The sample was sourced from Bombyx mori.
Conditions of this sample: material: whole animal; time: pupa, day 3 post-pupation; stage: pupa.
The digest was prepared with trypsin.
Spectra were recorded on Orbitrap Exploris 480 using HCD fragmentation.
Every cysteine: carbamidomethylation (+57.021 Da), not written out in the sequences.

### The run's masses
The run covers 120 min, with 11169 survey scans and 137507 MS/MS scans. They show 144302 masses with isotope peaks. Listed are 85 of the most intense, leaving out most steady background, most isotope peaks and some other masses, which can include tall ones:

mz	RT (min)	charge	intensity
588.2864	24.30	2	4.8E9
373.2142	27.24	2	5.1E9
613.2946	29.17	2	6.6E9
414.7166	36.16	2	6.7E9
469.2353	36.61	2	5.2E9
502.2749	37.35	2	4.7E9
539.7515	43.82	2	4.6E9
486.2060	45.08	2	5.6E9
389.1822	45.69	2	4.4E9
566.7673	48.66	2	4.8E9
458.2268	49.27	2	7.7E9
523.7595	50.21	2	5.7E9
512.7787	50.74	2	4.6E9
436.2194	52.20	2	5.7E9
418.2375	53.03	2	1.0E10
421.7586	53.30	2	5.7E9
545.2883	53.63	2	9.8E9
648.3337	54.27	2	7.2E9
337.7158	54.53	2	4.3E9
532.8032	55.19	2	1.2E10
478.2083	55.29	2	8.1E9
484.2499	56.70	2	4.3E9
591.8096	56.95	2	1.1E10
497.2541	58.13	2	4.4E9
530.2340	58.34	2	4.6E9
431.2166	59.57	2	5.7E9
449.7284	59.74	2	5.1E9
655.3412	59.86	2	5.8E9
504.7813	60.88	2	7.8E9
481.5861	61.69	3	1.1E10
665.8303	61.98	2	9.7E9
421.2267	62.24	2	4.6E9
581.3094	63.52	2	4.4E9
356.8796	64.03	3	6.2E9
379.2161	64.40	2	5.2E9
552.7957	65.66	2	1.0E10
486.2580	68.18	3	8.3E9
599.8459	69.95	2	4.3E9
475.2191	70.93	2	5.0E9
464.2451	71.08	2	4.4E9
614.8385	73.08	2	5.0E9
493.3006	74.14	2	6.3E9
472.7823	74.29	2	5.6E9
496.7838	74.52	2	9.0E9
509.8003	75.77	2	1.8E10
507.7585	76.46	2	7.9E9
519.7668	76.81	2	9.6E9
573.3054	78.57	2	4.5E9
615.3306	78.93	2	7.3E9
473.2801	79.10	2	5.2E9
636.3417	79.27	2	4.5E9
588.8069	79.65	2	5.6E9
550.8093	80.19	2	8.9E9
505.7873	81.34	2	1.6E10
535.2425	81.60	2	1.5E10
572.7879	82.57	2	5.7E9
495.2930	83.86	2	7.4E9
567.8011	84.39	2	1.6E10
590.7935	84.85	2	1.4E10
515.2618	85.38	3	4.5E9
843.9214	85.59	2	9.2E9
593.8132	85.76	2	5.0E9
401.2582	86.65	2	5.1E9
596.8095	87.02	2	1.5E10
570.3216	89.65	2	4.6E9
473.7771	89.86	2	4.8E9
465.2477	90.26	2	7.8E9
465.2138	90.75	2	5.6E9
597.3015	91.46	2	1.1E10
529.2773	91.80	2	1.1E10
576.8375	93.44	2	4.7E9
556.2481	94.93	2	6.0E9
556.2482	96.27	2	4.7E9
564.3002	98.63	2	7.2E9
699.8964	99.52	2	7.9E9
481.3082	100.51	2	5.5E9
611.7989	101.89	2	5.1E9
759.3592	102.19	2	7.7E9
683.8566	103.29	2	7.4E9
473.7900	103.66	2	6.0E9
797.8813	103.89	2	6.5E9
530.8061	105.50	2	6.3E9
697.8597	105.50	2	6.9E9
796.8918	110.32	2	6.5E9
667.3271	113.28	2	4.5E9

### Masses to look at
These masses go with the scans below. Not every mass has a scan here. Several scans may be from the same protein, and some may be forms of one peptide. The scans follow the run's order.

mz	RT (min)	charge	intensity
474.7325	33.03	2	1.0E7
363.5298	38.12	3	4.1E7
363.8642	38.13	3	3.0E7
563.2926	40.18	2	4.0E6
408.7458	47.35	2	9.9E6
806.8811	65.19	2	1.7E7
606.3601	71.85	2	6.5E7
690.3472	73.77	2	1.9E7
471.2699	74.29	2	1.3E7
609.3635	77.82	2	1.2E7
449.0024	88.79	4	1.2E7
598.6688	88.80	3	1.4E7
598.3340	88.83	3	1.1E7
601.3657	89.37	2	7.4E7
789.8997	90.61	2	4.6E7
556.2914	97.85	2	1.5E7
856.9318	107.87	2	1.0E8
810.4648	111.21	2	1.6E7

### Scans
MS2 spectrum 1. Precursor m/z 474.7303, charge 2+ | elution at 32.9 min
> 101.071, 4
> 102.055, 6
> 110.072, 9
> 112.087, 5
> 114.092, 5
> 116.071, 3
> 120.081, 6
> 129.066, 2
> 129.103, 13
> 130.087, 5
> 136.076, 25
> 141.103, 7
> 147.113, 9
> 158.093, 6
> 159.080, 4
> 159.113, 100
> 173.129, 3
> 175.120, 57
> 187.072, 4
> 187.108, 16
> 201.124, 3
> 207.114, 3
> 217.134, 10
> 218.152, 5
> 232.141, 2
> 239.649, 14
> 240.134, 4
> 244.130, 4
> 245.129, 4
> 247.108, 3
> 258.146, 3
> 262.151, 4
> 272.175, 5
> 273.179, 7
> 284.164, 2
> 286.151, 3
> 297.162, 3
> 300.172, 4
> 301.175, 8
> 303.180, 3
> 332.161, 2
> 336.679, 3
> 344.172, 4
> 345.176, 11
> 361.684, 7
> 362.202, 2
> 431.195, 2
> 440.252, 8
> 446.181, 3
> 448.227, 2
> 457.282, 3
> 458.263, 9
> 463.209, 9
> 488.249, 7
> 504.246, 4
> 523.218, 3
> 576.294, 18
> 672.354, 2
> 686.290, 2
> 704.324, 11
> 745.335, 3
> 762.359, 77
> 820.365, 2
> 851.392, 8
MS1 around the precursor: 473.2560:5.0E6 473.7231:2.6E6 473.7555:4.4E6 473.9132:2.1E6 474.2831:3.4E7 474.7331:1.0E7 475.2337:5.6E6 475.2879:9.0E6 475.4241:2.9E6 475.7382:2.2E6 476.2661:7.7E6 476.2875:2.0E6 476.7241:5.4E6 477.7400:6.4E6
Identified fragments:
- 101.07: imm. Q
- 102.06: imm. E
- 112.09: imm. R-NH3
- 158.09: y1-NH3
- 159.11: a2
- 175.12: y1
- 187.07: int(GE)
- 187.11: b2
- 244.13: b3
- 286.15: y2-NH3
- 303.18: y2
- 446.18: y3-NH3
- 463.21: y3
- 576.29: y4
- 745.34: y6-NH3
- 762.36: y6
Candidate peptides:
#1 SVGELCQR (good)
Protein: Alanine--glyoxylate aminotransferase (A0A8R2LVJ8)

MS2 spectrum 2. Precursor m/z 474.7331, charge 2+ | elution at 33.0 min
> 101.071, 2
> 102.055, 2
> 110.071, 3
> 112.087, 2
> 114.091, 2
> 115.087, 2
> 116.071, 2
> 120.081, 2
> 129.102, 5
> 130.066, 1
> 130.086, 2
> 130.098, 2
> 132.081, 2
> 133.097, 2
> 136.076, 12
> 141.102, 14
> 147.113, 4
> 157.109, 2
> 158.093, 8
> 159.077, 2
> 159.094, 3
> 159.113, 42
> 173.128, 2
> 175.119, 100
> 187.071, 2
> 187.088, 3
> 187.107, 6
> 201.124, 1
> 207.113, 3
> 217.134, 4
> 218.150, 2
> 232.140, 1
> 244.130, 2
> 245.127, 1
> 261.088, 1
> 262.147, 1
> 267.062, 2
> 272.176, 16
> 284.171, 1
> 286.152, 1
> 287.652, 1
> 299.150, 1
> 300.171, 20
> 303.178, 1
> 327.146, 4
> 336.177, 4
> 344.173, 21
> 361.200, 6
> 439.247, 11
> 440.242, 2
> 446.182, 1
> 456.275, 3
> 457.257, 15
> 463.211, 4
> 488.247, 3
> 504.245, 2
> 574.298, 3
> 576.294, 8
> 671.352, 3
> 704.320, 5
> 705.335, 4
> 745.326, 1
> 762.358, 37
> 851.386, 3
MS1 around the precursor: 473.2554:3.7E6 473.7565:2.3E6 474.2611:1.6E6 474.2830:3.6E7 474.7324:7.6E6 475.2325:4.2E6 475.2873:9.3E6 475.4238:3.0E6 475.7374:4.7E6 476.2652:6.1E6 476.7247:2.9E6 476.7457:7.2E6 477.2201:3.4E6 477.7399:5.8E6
The same precursor as scan 1 and at about the same time. Recurring here: that scan's b2, b3, y1, y2, y3, y4 and y6.
Identified fragments:
- 101.07: imm. Q
- 102.06: imm. E
- 112.09: imm. R-NH3
- 157.11: y1-H2O
- 158.09: y1-NH3
- 159.08: int(GE-CO)
- 159.11: a2
- 175.12: y1
- 187.07: int(GE)
- 187.11: b2
- 244.13: b3
- 286.15: y2-NH3
- 303.18: y2
- 446.18: y3-NH3
- 463.21: y3
- 576.29: y4
- 705.34: y5
- 745.33: y6-NH3
- 762.36: y6
Candidate peptides:
#1 SVGELCQR (firm)
Protein: Alanine--glyoxylate aminotransferase (A0A8R2LVJ8)

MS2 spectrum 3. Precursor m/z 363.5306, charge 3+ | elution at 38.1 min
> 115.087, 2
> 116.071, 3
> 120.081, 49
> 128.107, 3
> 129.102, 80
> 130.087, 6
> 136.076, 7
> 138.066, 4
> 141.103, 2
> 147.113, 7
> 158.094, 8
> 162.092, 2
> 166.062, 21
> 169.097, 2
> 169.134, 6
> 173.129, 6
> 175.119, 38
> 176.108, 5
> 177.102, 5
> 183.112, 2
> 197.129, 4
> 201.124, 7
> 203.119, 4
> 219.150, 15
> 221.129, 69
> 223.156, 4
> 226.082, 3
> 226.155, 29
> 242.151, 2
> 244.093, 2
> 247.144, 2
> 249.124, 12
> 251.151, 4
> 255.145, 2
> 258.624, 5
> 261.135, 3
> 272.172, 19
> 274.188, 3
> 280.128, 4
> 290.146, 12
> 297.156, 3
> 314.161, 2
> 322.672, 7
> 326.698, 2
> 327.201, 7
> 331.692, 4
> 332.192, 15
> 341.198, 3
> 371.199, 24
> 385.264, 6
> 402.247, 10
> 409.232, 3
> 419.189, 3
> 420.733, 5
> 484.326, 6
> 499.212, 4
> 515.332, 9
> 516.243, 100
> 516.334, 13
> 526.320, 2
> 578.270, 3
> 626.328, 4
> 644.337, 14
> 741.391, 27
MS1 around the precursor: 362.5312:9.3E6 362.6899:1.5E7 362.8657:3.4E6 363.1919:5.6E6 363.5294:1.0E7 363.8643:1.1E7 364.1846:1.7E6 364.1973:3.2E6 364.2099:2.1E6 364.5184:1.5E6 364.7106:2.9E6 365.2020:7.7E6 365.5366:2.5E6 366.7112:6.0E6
Identified fragments:
- 120.08: imm. F
- 158.09: y1-NH3
- 169.13: int(VP-CO)
- 175.12: y1
- 197.13: int(VP)
- 219.15: int(FV-CO)
- 221.13: a2
- 226.16: int(PK)
- 247.14: int(FV)
- 249.12: b2
- 258.62: y4^2+
- 290.15: y2
- 314.16: y5-NH3^2+
- 322.67: y5^2+
- 326.70: b6-H2O^2+
- 371.20: y6^2+
- 419.19: y3
- 420.73: y7^2+
- 499.21: y4-NH3
- 516.24: y4
- 626.33: y5-H2O
- 644.34: y5
- 741.39: y6
Candidate peptides:
#1 TFVPKPEDR (firm)
Protein: Alanine--glyoxylate aminotransferase (A0A8R2LVJ8)

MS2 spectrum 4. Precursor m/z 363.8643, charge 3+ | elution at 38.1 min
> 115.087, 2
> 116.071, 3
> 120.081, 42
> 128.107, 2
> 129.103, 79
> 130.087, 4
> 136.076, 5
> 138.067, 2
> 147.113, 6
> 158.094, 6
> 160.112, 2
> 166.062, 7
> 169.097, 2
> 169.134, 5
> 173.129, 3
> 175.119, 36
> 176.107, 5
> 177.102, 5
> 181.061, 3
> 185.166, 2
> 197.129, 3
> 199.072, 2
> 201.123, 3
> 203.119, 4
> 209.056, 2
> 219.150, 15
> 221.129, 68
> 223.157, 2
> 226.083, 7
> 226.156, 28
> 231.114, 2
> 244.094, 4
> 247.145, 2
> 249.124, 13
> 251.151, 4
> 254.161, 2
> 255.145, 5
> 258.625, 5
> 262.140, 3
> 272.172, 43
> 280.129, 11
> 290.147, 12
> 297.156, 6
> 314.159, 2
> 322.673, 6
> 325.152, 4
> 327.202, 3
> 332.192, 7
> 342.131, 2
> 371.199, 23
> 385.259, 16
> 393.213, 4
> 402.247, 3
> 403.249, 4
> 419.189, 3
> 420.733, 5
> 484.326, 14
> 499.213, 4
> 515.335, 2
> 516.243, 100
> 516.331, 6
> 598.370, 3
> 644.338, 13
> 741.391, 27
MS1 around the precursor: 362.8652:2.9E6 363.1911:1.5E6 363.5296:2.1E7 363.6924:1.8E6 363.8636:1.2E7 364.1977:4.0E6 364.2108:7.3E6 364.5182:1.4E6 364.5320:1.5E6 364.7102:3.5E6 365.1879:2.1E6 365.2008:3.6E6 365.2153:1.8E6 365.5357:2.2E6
Identified fragments:
- 120.08: imm. F
- 158.09: y1-NH3
- 169.13: int(VP-CO)
- 175.12: y1
- 197.13: int(VP)
- 219.15: int(FV-CO)
- 221.13: a2
- 226.16: int(PK)
- 231.11: b2-H2O
- 247.15: int(FV)
- 249.12: b2
- 258.63: y4^2+
- 290.15: y2
- 314.16: y5-NH3^2+
- 322.67: y5^2+
- 342.13: int(PED)
- 371.20: y6^2+
- 419.19: y3
- 420.73: y7^2+
- 499.21: y4-NH3
- 516.24: y4
- 644.34: y5
- 741.39: y6
Candidate peptides:
#1 TFVPKPEDR via the M+1 peak (firm)
Protein: Alanine--glyoxylate aminotransferase (A0A8R2LVJ8)

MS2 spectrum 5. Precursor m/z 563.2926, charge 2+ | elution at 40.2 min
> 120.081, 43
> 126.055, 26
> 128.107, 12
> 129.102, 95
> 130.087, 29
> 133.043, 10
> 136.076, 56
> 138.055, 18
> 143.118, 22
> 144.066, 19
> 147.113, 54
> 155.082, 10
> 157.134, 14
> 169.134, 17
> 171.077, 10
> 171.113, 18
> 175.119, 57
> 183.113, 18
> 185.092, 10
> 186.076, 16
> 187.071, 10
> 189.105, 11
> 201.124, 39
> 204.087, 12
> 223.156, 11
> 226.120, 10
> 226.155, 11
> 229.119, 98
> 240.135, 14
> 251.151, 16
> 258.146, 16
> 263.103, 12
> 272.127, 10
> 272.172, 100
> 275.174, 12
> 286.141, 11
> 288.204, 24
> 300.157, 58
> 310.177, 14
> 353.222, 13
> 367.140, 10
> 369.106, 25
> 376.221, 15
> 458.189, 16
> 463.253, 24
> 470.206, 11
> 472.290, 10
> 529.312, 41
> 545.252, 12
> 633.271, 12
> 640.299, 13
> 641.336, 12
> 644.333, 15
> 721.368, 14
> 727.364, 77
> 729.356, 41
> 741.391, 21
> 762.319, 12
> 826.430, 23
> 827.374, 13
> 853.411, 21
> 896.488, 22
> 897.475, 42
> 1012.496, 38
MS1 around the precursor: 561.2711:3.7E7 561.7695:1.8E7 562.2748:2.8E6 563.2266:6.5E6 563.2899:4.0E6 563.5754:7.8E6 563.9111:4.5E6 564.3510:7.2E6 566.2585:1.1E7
Identified fragments:
- 129.10: y1-H2O
- 130.09: y1-NH3
- 136.08: imm. Y
- 147.11: y1
- 201.12: a2
- 229.12: b2
- 258.15: y2-NH3
- 275.17: y2
- 286.14: int(DAV)
- 300.16: b3
- 376.22: y3
- 463.25: y4
- 727.36: y6
- 826.43: y7
- 897.48: y8
- 1012.50: y9
Candidate peptides:
#1 IDAVYTSTQK (firm)
Protein: Alanine--glyoxylate aminotransferase (A0A8R2LVJ8)

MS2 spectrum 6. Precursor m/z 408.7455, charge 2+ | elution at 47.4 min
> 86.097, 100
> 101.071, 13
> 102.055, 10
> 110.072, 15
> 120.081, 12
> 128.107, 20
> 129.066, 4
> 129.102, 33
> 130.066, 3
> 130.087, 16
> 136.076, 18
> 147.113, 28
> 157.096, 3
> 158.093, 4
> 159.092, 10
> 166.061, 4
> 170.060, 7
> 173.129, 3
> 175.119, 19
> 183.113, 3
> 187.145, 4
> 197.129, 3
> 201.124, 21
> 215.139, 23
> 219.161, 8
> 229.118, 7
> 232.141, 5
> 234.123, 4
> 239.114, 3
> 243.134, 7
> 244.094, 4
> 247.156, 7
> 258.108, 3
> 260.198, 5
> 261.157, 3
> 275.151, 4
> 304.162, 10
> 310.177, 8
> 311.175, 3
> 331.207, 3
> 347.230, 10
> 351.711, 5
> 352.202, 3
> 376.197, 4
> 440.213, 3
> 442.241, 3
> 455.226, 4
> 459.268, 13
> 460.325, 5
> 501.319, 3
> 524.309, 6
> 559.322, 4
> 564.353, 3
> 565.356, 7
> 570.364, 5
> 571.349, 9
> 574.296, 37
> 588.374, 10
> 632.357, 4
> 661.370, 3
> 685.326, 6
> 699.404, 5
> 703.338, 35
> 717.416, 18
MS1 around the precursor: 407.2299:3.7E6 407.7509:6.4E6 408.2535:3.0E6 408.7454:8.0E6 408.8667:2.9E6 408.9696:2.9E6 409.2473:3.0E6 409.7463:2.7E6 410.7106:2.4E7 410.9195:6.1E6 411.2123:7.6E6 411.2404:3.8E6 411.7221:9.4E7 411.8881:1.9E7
Identified fragments:
- 86.10: imm. L/I
- 101.07: imm. Q
- 102.06: imm. E
- 129.10: y1-H2O
- 130.09: y1-NH3
- 147.11: y1
- 201.12: a2
- 229.12: b2
- 260.20: y2
- 347.23: y3
- 570.36: y5-H2O
- 571.35: y5-NH3
- 588.37: y5
- 699.40: y6-H2O
- 717.42: y6
Candidate peptides:
#1 VEQLSLK (fair)
Protein: Alanine--glyoxylate aminotransferase (A0A8R2LVJ8), if the peptide is right

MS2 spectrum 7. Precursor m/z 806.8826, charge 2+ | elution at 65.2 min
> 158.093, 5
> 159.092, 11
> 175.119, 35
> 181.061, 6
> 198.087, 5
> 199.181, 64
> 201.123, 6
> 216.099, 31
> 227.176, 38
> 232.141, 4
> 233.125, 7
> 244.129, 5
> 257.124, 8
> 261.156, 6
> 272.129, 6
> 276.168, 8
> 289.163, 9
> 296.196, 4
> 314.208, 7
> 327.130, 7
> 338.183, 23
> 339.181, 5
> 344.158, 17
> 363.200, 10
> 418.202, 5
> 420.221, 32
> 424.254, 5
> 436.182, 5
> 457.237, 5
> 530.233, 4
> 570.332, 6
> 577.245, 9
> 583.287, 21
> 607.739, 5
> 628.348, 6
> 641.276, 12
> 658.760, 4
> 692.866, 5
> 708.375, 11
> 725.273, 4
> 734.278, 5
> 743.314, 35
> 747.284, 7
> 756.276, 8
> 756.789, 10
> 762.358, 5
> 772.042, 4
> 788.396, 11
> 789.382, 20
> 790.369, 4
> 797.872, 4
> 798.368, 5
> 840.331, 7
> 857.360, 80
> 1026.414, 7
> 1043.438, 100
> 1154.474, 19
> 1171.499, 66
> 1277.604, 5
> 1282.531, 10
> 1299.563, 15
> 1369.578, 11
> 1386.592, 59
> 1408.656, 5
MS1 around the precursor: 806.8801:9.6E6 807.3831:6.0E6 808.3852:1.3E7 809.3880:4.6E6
Identified fragments:
- 158.09: y1-NH3
- 159.09: imm. W
- 175.12: y1
- 198.09: int(SQ-H2O)
- 199.18: a2
- 201.12: int(LS)
- 216.10: int(SQ)
- 227.18: b2
- 257.12: int(QQ)
- 276.17: y2
- 296.20: b3-H2O
- 314.21: b3
- 344.16: int(SQQ)
- 363.20: y3
- 420.22: y4
- 424.25: b4-H2O
- 570.33: b5
- 577.25: y9-H2O^2+
- 583.29: y5
- 641.28: y10-H2O^2+
- 743.31: y6
- 797.87: p-H2O^2+
- 798.37: p-NH3^2+
- 840.33: y7-NH3
- 857.36: y7
- 1026.41: y8-NH3
- 1043.44: y8
- 1154.47: y9-NH3
- 1171.50: y9
- 1282.53: y10-NH3
- 1299.56: y10
- 1386.59: y11
Candidate peptides:
#1 LLSQQWNCYGSTR (firm)
Protein: Alanine--glyoxylate aminotransferase (A0A8R2LVJ8)

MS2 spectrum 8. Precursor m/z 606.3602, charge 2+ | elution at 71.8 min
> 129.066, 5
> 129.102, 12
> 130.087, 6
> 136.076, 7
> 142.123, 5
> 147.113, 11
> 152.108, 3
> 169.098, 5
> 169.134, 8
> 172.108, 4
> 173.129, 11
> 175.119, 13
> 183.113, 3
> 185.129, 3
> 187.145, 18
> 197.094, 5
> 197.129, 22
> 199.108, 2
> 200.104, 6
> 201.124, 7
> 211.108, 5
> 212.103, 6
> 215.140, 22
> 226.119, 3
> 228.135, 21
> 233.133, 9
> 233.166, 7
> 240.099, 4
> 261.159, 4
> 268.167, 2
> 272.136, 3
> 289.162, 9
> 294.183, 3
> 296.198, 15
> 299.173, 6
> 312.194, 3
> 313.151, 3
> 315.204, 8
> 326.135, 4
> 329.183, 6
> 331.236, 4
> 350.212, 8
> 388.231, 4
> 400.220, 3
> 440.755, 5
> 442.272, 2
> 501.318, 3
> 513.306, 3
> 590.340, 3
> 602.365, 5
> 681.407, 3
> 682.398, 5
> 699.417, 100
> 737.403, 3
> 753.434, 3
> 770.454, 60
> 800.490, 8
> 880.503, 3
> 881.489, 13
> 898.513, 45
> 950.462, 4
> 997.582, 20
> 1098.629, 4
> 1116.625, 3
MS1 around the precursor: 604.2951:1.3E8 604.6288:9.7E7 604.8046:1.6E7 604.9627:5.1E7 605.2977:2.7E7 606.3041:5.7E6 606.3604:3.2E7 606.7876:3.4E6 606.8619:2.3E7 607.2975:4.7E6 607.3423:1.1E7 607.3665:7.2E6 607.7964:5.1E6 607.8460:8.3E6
Identified fragments:
- 169.10: int(AP)
- 172.11: int(QA-CO)
- 173.13: int(TV-CO)
- 175.12: y1
- 183.11: int(TV-H2O)
- 187.15: a2
- 197.13: b2-H2O
- 199.11: int(PT)
- 200.10: int(QA)
- 201.12: int(TV)
- 215.14: b2
- 228.14: int(VQ)
- 272.14: y2-NH3
- 289.16: y2
- 294.18: int(PTL-H2O)
- 296.20: b3-H2O
- 299.17: int(VQA)
- 312.19: int(PTL)
- 329.18: int(TVQ)
- 350.21: y6^2+
- 388.23: y3
- 400.22: int(TVQA)
- 440.76: y8-H2O^2+
- 442.27: b4
- 501.32: y4
- 513.31: b5
- 602.37: y5
- 681.41: y6-H2O
- 699.42: y6
- 753.43: y7-NH3
- 770.45: y7
- 880.50: y8-H2O
- 881.49: y8-NH3
- 898.51: y8
- 997.58: y9
- 1098.63: y10
Candidate peptides:
#1 LTVQAPTLVNR (firm)
Protein: Alanine--glyoxylate aminotransferase (A0A8R2LVJ8)

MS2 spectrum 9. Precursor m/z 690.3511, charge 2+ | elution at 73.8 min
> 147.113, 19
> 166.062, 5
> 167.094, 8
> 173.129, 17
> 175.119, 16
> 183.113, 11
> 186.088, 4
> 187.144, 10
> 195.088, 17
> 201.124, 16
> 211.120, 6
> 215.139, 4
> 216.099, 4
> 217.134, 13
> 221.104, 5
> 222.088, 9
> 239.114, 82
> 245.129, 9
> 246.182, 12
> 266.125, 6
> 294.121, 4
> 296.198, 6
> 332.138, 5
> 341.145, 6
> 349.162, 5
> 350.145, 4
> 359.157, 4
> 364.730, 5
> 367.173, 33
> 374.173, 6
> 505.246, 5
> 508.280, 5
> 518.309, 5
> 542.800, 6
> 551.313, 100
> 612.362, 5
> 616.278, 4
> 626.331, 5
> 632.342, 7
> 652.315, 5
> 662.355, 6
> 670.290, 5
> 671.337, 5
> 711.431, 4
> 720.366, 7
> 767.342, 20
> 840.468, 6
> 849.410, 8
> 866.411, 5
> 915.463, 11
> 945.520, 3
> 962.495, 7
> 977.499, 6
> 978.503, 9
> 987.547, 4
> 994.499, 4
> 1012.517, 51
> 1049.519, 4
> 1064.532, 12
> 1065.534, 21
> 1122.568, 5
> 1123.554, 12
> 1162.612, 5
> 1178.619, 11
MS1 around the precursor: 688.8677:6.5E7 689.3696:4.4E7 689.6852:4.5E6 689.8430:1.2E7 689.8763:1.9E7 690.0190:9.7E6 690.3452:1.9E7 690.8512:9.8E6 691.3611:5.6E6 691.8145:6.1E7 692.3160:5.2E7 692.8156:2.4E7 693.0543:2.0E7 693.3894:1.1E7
Identified fragments:
- 147.11: y1
- 211.12: a2
- 221.10: b2-H2O
- 239.11: b2
- 246.18: y2
- 349.16: b3-H2O
- 350.15: b3-NH3
- 367.17: b3
- 505.25: int(PPFY)
- 508.28: y4
- 652.32: int(PPFYF)
- 670.29: int(PFYFD)
- 671.34: y5
- 767.34: int(PPFYFD)
- 915.46: y7
- 994.50: y8-H2O
- 1012.52: y8
- 1122.57: y9-H2O
- 1123.55: y9-NH3
Candidate peptides:
#1 THQPPFYFDVK via the M+1 peak (good)
Protein: Alanine--glyoxylate aminotransferase (A0A8R2LVJ8)

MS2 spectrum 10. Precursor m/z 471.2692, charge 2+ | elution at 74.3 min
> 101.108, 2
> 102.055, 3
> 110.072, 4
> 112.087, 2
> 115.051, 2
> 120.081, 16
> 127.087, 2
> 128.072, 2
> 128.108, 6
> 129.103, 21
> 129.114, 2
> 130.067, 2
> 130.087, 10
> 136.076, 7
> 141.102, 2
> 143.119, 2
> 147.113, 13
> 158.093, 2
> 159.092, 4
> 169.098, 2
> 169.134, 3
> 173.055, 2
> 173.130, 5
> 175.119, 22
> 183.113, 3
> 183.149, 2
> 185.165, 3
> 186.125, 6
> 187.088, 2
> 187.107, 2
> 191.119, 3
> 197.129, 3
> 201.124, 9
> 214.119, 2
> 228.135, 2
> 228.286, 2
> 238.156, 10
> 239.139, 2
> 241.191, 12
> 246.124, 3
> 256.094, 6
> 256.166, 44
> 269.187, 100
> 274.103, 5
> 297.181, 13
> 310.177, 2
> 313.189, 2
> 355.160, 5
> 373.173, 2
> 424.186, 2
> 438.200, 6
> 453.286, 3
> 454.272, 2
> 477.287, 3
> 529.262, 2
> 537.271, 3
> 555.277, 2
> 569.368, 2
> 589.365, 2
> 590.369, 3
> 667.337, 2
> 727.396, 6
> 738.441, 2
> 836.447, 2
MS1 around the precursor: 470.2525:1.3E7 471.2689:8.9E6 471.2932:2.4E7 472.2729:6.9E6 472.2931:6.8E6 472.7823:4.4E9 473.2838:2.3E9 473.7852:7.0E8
Identified fragments: nothing assigned
Candidate peptides: unassigned

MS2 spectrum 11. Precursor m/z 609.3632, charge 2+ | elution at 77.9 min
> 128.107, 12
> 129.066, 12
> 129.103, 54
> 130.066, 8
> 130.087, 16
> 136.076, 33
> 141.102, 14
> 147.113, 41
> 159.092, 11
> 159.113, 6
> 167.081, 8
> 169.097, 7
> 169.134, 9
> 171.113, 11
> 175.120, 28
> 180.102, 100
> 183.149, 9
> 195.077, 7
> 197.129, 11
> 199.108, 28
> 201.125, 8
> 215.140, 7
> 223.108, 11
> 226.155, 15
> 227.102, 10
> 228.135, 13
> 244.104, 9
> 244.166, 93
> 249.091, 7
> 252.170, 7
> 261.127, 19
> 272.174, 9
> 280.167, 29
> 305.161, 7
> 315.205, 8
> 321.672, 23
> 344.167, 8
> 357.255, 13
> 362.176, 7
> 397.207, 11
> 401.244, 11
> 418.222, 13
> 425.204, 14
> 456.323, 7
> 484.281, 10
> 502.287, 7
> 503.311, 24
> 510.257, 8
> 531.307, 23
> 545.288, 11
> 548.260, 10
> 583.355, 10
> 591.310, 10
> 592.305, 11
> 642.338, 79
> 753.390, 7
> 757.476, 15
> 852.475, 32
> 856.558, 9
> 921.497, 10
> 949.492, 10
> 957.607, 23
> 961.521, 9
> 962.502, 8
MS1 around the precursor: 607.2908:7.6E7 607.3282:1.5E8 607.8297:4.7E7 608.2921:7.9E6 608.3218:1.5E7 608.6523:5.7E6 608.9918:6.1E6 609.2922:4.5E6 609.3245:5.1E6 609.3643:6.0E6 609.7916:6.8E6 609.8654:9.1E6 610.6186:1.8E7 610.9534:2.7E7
Identified fragments:
- 129.10: y1-H2O
- 130.09: y1-NH3
- 147.11: y1
- 197.13: b2-CH4SO
- 226.16: y2-H2O
- 244.17: y2
- 261.13: b2
- 344.17: b3-H2O
- 357.26: y3
- 362.18: b3
- 401.24: int(VTTV)
- 456.32: y4
- 757.48: y7
- 856.56: y8
- 957.61: y9
Candidate peptides:
#1 LM(ox)TVTTVVLPK (firm)
Protein: Alanine--glyoxylate aminotransferase (A0A8R2LVJ8)

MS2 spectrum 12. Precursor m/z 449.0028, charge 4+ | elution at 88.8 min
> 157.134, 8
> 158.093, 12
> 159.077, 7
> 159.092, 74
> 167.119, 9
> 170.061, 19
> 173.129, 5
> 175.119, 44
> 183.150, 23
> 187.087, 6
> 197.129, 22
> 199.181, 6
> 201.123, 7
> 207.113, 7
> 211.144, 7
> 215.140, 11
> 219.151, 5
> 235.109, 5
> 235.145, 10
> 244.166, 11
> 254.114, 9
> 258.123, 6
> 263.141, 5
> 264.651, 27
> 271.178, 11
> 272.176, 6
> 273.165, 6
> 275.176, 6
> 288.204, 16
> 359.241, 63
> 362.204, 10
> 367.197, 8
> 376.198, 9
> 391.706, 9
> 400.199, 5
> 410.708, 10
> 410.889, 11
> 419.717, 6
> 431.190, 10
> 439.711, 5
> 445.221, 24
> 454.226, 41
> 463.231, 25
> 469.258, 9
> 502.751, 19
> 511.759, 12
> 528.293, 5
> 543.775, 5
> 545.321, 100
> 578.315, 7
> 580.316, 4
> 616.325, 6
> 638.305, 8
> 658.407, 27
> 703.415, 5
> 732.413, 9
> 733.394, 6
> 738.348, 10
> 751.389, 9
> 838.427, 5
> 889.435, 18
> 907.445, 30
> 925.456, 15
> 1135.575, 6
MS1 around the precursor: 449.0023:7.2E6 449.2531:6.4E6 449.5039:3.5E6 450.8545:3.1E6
Identified fragments:
- 158.09: y1-NH3
- 159.09: imm. W
- 173.13: int(LS-CO)
- 175.12: y1
- 183.15: int(PL-CO)
- 197.13: int(TL-H2O)
- 201.12: int(LS)
- 211.14: int(PL)
- 215.14: int(TL)
- 235.15: a2
- 258.12: int(WA)
- 263.14: b2
- 264.65: y4-NH3^2+
- 271.18: y2-NH3
- 273.17: y4^2+
- 288.20: y2
- 359.24: y3
- 367.20: b6-H2O^2+
- 376.20: b6^2+
- 400.20: b3
- 410.71: b7-H2O^2+
- 419.72: b7^2+
- 454.23: b8-H2O^2+
- 463.23: b8^2+
- 502.75: b9-H2O^2+
- 511.76: b9^2+
- 528.29: y4-NH3
- 545.32: y4
- 638.31: b5
- 658.41: y5
- 751.39: b6
- 838.43: b7
- 907.45: b8-H2O
- 925.46: b8
Candidate peptides:
#1 VYHHTLSSPLLWALR (firm)
Protein: Alanine--glyoxylate aminotransferase (A0A8R2LVJ8)

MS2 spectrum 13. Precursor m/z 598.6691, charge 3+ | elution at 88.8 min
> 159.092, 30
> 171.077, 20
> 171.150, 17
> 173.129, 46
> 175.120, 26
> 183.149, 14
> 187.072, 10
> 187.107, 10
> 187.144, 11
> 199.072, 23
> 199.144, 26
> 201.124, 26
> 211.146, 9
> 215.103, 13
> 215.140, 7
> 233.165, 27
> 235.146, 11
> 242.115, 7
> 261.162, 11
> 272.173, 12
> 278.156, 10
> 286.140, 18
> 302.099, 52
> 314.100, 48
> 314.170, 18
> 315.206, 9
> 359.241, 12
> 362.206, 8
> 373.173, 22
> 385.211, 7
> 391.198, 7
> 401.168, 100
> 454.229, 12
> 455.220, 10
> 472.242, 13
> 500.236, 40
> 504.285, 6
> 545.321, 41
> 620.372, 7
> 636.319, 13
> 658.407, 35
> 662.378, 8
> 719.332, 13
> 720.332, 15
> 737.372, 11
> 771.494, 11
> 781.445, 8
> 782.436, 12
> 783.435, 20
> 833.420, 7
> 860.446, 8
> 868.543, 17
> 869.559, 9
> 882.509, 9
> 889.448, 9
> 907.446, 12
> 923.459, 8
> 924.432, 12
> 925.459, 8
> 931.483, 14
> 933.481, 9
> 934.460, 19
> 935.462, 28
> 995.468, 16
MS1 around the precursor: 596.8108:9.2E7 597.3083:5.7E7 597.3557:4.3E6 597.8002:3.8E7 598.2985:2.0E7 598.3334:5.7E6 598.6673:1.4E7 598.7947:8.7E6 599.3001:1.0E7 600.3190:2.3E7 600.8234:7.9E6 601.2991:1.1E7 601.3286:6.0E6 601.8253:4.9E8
Identified fragments:
- 159.09: imm. W
- 175.12: y1
- 235.15: a2
- 359.24: y3
- 454.23: b8-H2O^2+
- 545.32: y4
- 658.41: y5
- 771.49: y6
- 868.54: y7
- 907.45: b8-H2O
- 925.46: b8
Candidate peptides:
#1 VYHHTLSSPLLWALR via the M+1 peak (good)
Protein: Alanine--glyoxylate aminotransferase (A0A8R2LVJ8)

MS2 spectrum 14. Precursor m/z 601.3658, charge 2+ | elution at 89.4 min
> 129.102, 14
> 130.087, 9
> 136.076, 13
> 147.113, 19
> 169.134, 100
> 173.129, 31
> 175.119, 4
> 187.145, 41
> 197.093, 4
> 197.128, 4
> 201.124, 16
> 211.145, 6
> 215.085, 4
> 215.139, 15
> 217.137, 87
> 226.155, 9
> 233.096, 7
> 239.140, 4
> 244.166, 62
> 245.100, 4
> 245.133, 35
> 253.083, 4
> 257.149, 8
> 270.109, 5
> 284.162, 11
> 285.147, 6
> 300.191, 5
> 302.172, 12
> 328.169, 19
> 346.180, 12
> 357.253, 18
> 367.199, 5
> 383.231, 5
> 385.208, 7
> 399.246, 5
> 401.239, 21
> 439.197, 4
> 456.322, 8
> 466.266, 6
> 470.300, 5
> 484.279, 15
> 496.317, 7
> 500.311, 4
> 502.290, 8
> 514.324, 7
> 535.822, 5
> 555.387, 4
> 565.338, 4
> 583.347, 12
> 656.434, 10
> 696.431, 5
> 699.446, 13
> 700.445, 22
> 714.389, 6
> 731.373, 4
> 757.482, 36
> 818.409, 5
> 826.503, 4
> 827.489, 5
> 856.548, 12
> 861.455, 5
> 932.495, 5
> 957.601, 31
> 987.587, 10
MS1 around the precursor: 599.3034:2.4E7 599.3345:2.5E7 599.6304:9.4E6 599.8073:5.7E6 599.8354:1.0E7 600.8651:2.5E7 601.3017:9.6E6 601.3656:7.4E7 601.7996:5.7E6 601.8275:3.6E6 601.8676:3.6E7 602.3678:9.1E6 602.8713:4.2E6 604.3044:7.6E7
Against scan 11, the neutral mass is about 15.99 Da lighter. The peaks in common include scan 11's y1, y2, y3, y4, y7, y8 and y9. Moved by the same mass: that scan's b2 to 245.13, b3 to 346.18.
Identified fragments:
- 129.10: y1-H2O
- 130.09: y1-NH3
- 147.11: y1
- 173.13: int(TV-CO)
- 201.12: int(TV)
- 211.15: int(LP)
- 215.09: int(MT-H2O)
- 217.14: a2
- 226.16: y2-H2O
- 233.10: int(MT)
- 244.17: y2
- 245.13: b2
- 284.16: int(TVT-H2O)
- 300.19: int(TVV)
- 302.17: int(TVT)
- 328.17: b3-H2O
- 346.18: b3
- 357.25: y3
- 401.24: int(VTTV)
- 456.32: y4
- 470.30: y9-H2O^2+
- 535.82: y10-H2O^2+
- 555.39: y5
- 656.43: y6
- 757.48: y7
- 856.55: y8
- 957.60: y9
Candidate peptides:
#1 LMTVTTVVLPK (firm)
Protein: Alanine--glyoxylate aminotransferase (A0A8R2LVJ8)

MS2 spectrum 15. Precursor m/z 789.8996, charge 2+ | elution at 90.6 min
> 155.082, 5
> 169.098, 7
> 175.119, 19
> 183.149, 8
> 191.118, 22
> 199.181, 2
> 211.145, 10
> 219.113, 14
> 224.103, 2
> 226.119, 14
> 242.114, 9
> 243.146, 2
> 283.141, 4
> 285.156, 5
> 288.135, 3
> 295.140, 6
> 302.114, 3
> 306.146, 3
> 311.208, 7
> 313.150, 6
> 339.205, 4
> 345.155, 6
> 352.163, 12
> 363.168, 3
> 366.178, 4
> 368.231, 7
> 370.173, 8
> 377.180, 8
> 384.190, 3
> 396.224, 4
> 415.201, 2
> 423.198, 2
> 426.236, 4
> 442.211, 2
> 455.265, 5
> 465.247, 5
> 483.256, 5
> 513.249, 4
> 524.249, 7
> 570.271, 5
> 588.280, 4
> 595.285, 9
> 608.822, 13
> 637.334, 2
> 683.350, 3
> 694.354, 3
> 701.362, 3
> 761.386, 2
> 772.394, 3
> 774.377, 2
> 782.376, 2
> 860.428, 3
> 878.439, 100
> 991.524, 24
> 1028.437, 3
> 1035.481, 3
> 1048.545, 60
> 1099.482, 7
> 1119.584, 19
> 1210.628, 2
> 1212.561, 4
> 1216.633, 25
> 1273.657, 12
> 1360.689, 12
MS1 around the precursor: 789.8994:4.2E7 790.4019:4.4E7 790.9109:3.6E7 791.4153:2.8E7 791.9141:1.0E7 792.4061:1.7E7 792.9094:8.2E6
Identified fragments:
- 155.08: int(GP)
- 169.10: int(PA)
- 175.12: y1
- 191.12: a2
- 219.11: b2
- 224.10: int(SGP-H2O)
- 226.12: int(GPA)
- 242.11: int(SGP)
- 283.14: int(GPAG)
- 288.14: b3-H2O
- 306.15: b3
- 313.15: int(SGPA)
- 339.21: int(PAGI)
- 345.16: b4-H2O
- 363.17: b4
- 377.18: y3
- 426.24: int(PAGIS)
- 442.21: b5-H2O
- 513.25: b6-H2O
- 524.25: y4
- 570.27: b7-H2O
- 588.28: b7
- 595.29: y5
- 608.82: y12^2+
- 637.33: y13^2+
- 683.35: b8-H2O
- 694.35: y6
- 701.36: b8
- 774.38: y7-NH3
- 860.43: y8-H2O
- 878.44: y8
- 991.52: y9
- 1048.55: y10
- 1119.58: y11
- 1216.63: y12
- 1273.66: y13
- 1360.69: y14
Candidate peptides:
#1 AFSGPAGISPVAFSDR (firm)
Protein: Alanine--glyoxylate aminotransferase (A0A8R2LVJ8)
Apparently also in the isolation window: GVPLIADMSSNIM(ox)SK/2 at m/z 789.90, with y7 782.38, y9 1028.44, y10 1099.48, y11 1212.56

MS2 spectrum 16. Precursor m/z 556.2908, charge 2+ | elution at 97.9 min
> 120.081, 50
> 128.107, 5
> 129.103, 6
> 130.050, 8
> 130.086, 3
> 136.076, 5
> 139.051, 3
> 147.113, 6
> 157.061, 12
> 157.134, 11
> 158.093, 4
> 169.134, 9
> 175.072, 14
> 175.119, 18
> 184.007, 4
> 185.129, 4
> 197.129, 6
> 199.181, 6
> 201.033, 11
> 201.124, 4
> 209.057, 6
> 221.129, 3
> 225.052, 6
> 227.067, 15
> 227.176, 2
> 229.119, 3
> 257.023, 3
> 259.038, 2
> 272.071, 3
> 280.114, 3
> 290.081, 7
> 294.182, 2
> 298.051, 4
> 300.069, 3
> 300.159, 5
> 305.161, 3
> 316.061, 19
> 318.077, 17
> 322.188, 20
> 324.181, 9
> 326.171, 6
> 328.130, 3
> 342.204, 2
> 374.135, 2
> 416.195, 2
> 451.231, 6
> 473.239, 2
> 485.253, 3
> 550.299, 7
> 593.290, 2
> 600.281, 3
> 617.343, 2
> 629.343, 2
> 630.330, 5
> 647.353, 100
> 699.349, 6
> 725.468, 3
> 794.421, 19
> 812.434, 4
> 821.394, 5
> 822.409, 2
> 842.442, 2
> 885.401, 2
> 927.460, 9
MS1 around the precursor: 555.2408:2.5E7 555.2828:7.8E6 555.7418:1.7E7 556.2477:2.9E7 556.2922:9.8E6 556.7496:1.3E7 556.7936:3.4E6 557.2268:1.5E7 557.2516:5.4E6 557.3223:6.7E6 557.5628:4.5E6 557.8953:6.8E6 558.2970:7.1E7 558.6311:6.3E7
Identified fragments:
- 120.08: imm. F
- 136.08: imm. Y
- 157.13: a2
- 158.09: y1-NH3
- 175.12: y1
- 185.13: b2
- 300.16: b3
- 342.20: int(LDI)
- 485.25: y3
- 600.28: y4
- 699.35: y5
- 794.42: y6-H2O
- 812.43: y6
- 927.46: y7
Candidate peptides:
#1 ALDIVDFYR (good)
Protein: Autophagy-related protein 9 (A0A8R2GEE7)

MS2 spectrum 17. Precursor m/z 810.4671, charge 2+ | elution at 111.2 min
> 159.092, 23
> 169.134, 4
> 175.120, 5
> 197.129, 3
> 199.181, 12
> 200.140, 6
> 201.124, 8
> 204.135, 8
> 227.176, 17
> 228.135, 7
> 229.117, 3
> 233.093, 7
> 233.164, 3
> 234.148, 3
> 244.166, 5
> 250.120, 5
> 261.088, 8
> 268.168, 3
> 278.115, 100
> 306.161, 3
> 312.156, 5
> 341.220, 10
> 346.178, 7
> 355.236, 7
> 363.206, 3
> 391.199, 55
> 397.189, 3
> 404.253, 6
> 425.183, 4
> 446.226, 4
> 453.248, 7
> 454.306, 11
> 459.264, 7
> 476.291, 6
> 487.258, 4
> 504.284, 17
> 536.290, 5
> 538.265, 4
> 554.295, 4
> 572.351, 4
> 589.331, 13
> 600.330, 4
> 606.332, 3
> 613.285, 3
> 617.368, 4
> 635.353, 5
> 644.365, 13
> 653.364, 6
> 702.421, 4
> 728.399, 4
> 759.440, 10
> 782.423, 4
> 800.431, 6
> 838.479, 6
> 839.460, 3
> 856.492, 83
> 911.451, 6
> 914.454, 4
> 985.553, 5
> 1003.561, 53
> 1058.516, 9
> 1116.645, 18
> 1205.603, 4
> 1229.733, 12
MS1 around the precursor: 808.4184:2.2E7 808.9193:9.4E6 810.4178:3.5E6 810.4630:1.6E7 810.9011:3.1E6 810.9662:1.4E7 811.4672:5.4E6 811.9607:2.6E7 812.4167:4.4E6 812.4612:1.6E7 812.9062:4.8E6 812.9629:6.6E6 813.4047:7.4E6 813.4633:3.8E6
Identified fragments:
- 199.18: int(IL-CO)
- 200.14: int(NI-CO)
- 201.12: int(TV)
- 204.14: y2
- 227.18: int(IL)
- 228.14: int(NI)
- 250.12: a2
- 261.09: b2-NH3
- 268.17: int(PGI)
- 278.12: b2
- 341.22: int(NIL)
- 363.21: a3
- 391.20: b3
- 404.25: y4
- 453.25: int(PGIGQ)
- 454.31: int(NILI)
- 476.29: a4
- 487.26: b4-NH3
- 504.28: b4
- 554.30: int(PGIGQT)
- 589.33: y6
- 617.37: b5
- 702.42: y7
- 759.44: y8
- 838.48: y9-H2O
- 839.46: y9-NH3
- 856.49: y9
- 985.55: y10-H2O
- 1003.56: y10
- 1116.65: y11
- 1229.73: y12
Candidate peptides:
#1 YNILIFPGIGQTVGK (good)
Protein: Alanine--glyoxylate aminotransferase (A0A8R2LVJ8)

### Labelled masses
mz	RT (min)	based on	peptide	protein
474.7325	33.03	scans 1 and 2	SVGELCQR	Alanine--glyoxylate aminotransferase (A0A8R2LVJ8)
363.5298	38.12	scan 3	TFVPKPEDR	Alanine--glyoxylate aminotransferase (A0A8R2LVJ8)
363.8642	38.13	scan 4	TFVPKPEDR via the M+1 peak	Alanine--glyoxylate aminotransferase (A0A8R2LVJ8)
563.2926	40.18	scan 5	IDAVYTSTQK	Alanine--glyoxylate aminotransferase (A0A8R2LVJ8)
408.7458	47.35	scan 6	VEQLSLK (uncertain)	Alanine--glyoxylate aminotransferase (A0A8R2LVJ8), if the peptide is right
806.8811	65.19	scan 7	LLSQQWNCYGSTR	Alanine--glyoxylate aminotransferase (A0A8R2LVJ8)
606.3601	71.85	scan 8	LTVQAPTLVNR	Alanine--glyoxylate aminotransferase (A0A8R2LVJ8)
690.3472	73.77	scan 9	THQPPFYFDVK via the M+1 peak	Alanine--glyoxylate aminotransferase (A0A8R2LVJ8)
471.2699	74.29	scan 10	no label	-
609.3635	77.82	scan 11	LM(ox)TVTTVVLPK	Alanine--glyoxylate aminotransferase (A0A8R2LVJ8)
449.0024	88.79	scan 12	VYHHTLSSPLLWALR	Alanine--glyoxylate aminotransferase (A0A8R2LVJ8)
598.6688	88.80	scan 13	VYHHTLSSPLLWALR via the M+1 peak	Alanine--glyoxylate aminotransferase (A0A8R2LVJ8)
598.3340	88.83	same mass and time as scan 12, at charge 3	VYHHTLSSPLLWALR	Alanine--glyoxylate aminotransferase (A0A8R2LVJ8)
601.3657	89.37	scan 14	LMTVTTVVLPK	Alanine--glyoxylate aminotransferase (A0A8R2LVJ8)
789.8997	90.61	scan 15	AFSGPAGISPVAFSDR	Alanine--glyoxylate aminotransferase (A0A8R2LVJ8)
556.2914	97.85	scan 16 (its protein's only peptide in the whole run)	ALDIVDFYR	Autophagy-related protein 9 (A0A8R2GEE7) (rests on one peptide)
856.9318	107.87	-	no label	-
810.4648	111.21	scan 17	YNILIFPGIGQTVGK	Alanine--glyoxylate aminotransferase (A0A8R2LVJ8)

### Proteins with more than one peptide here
- Scans 1, 2, 3, 4, 5, 7, 8, 9, 11, 12, 13, 14, 15 and 17: 10 peptides of Alanine--glyoxylate aminotransferase (A0A8R2LVJ8). These scans cover residues 14-24, 174-181, 206-231, 240-278, 314-333 and 348-362 of its 397 residues. Scan 6 may belong here too.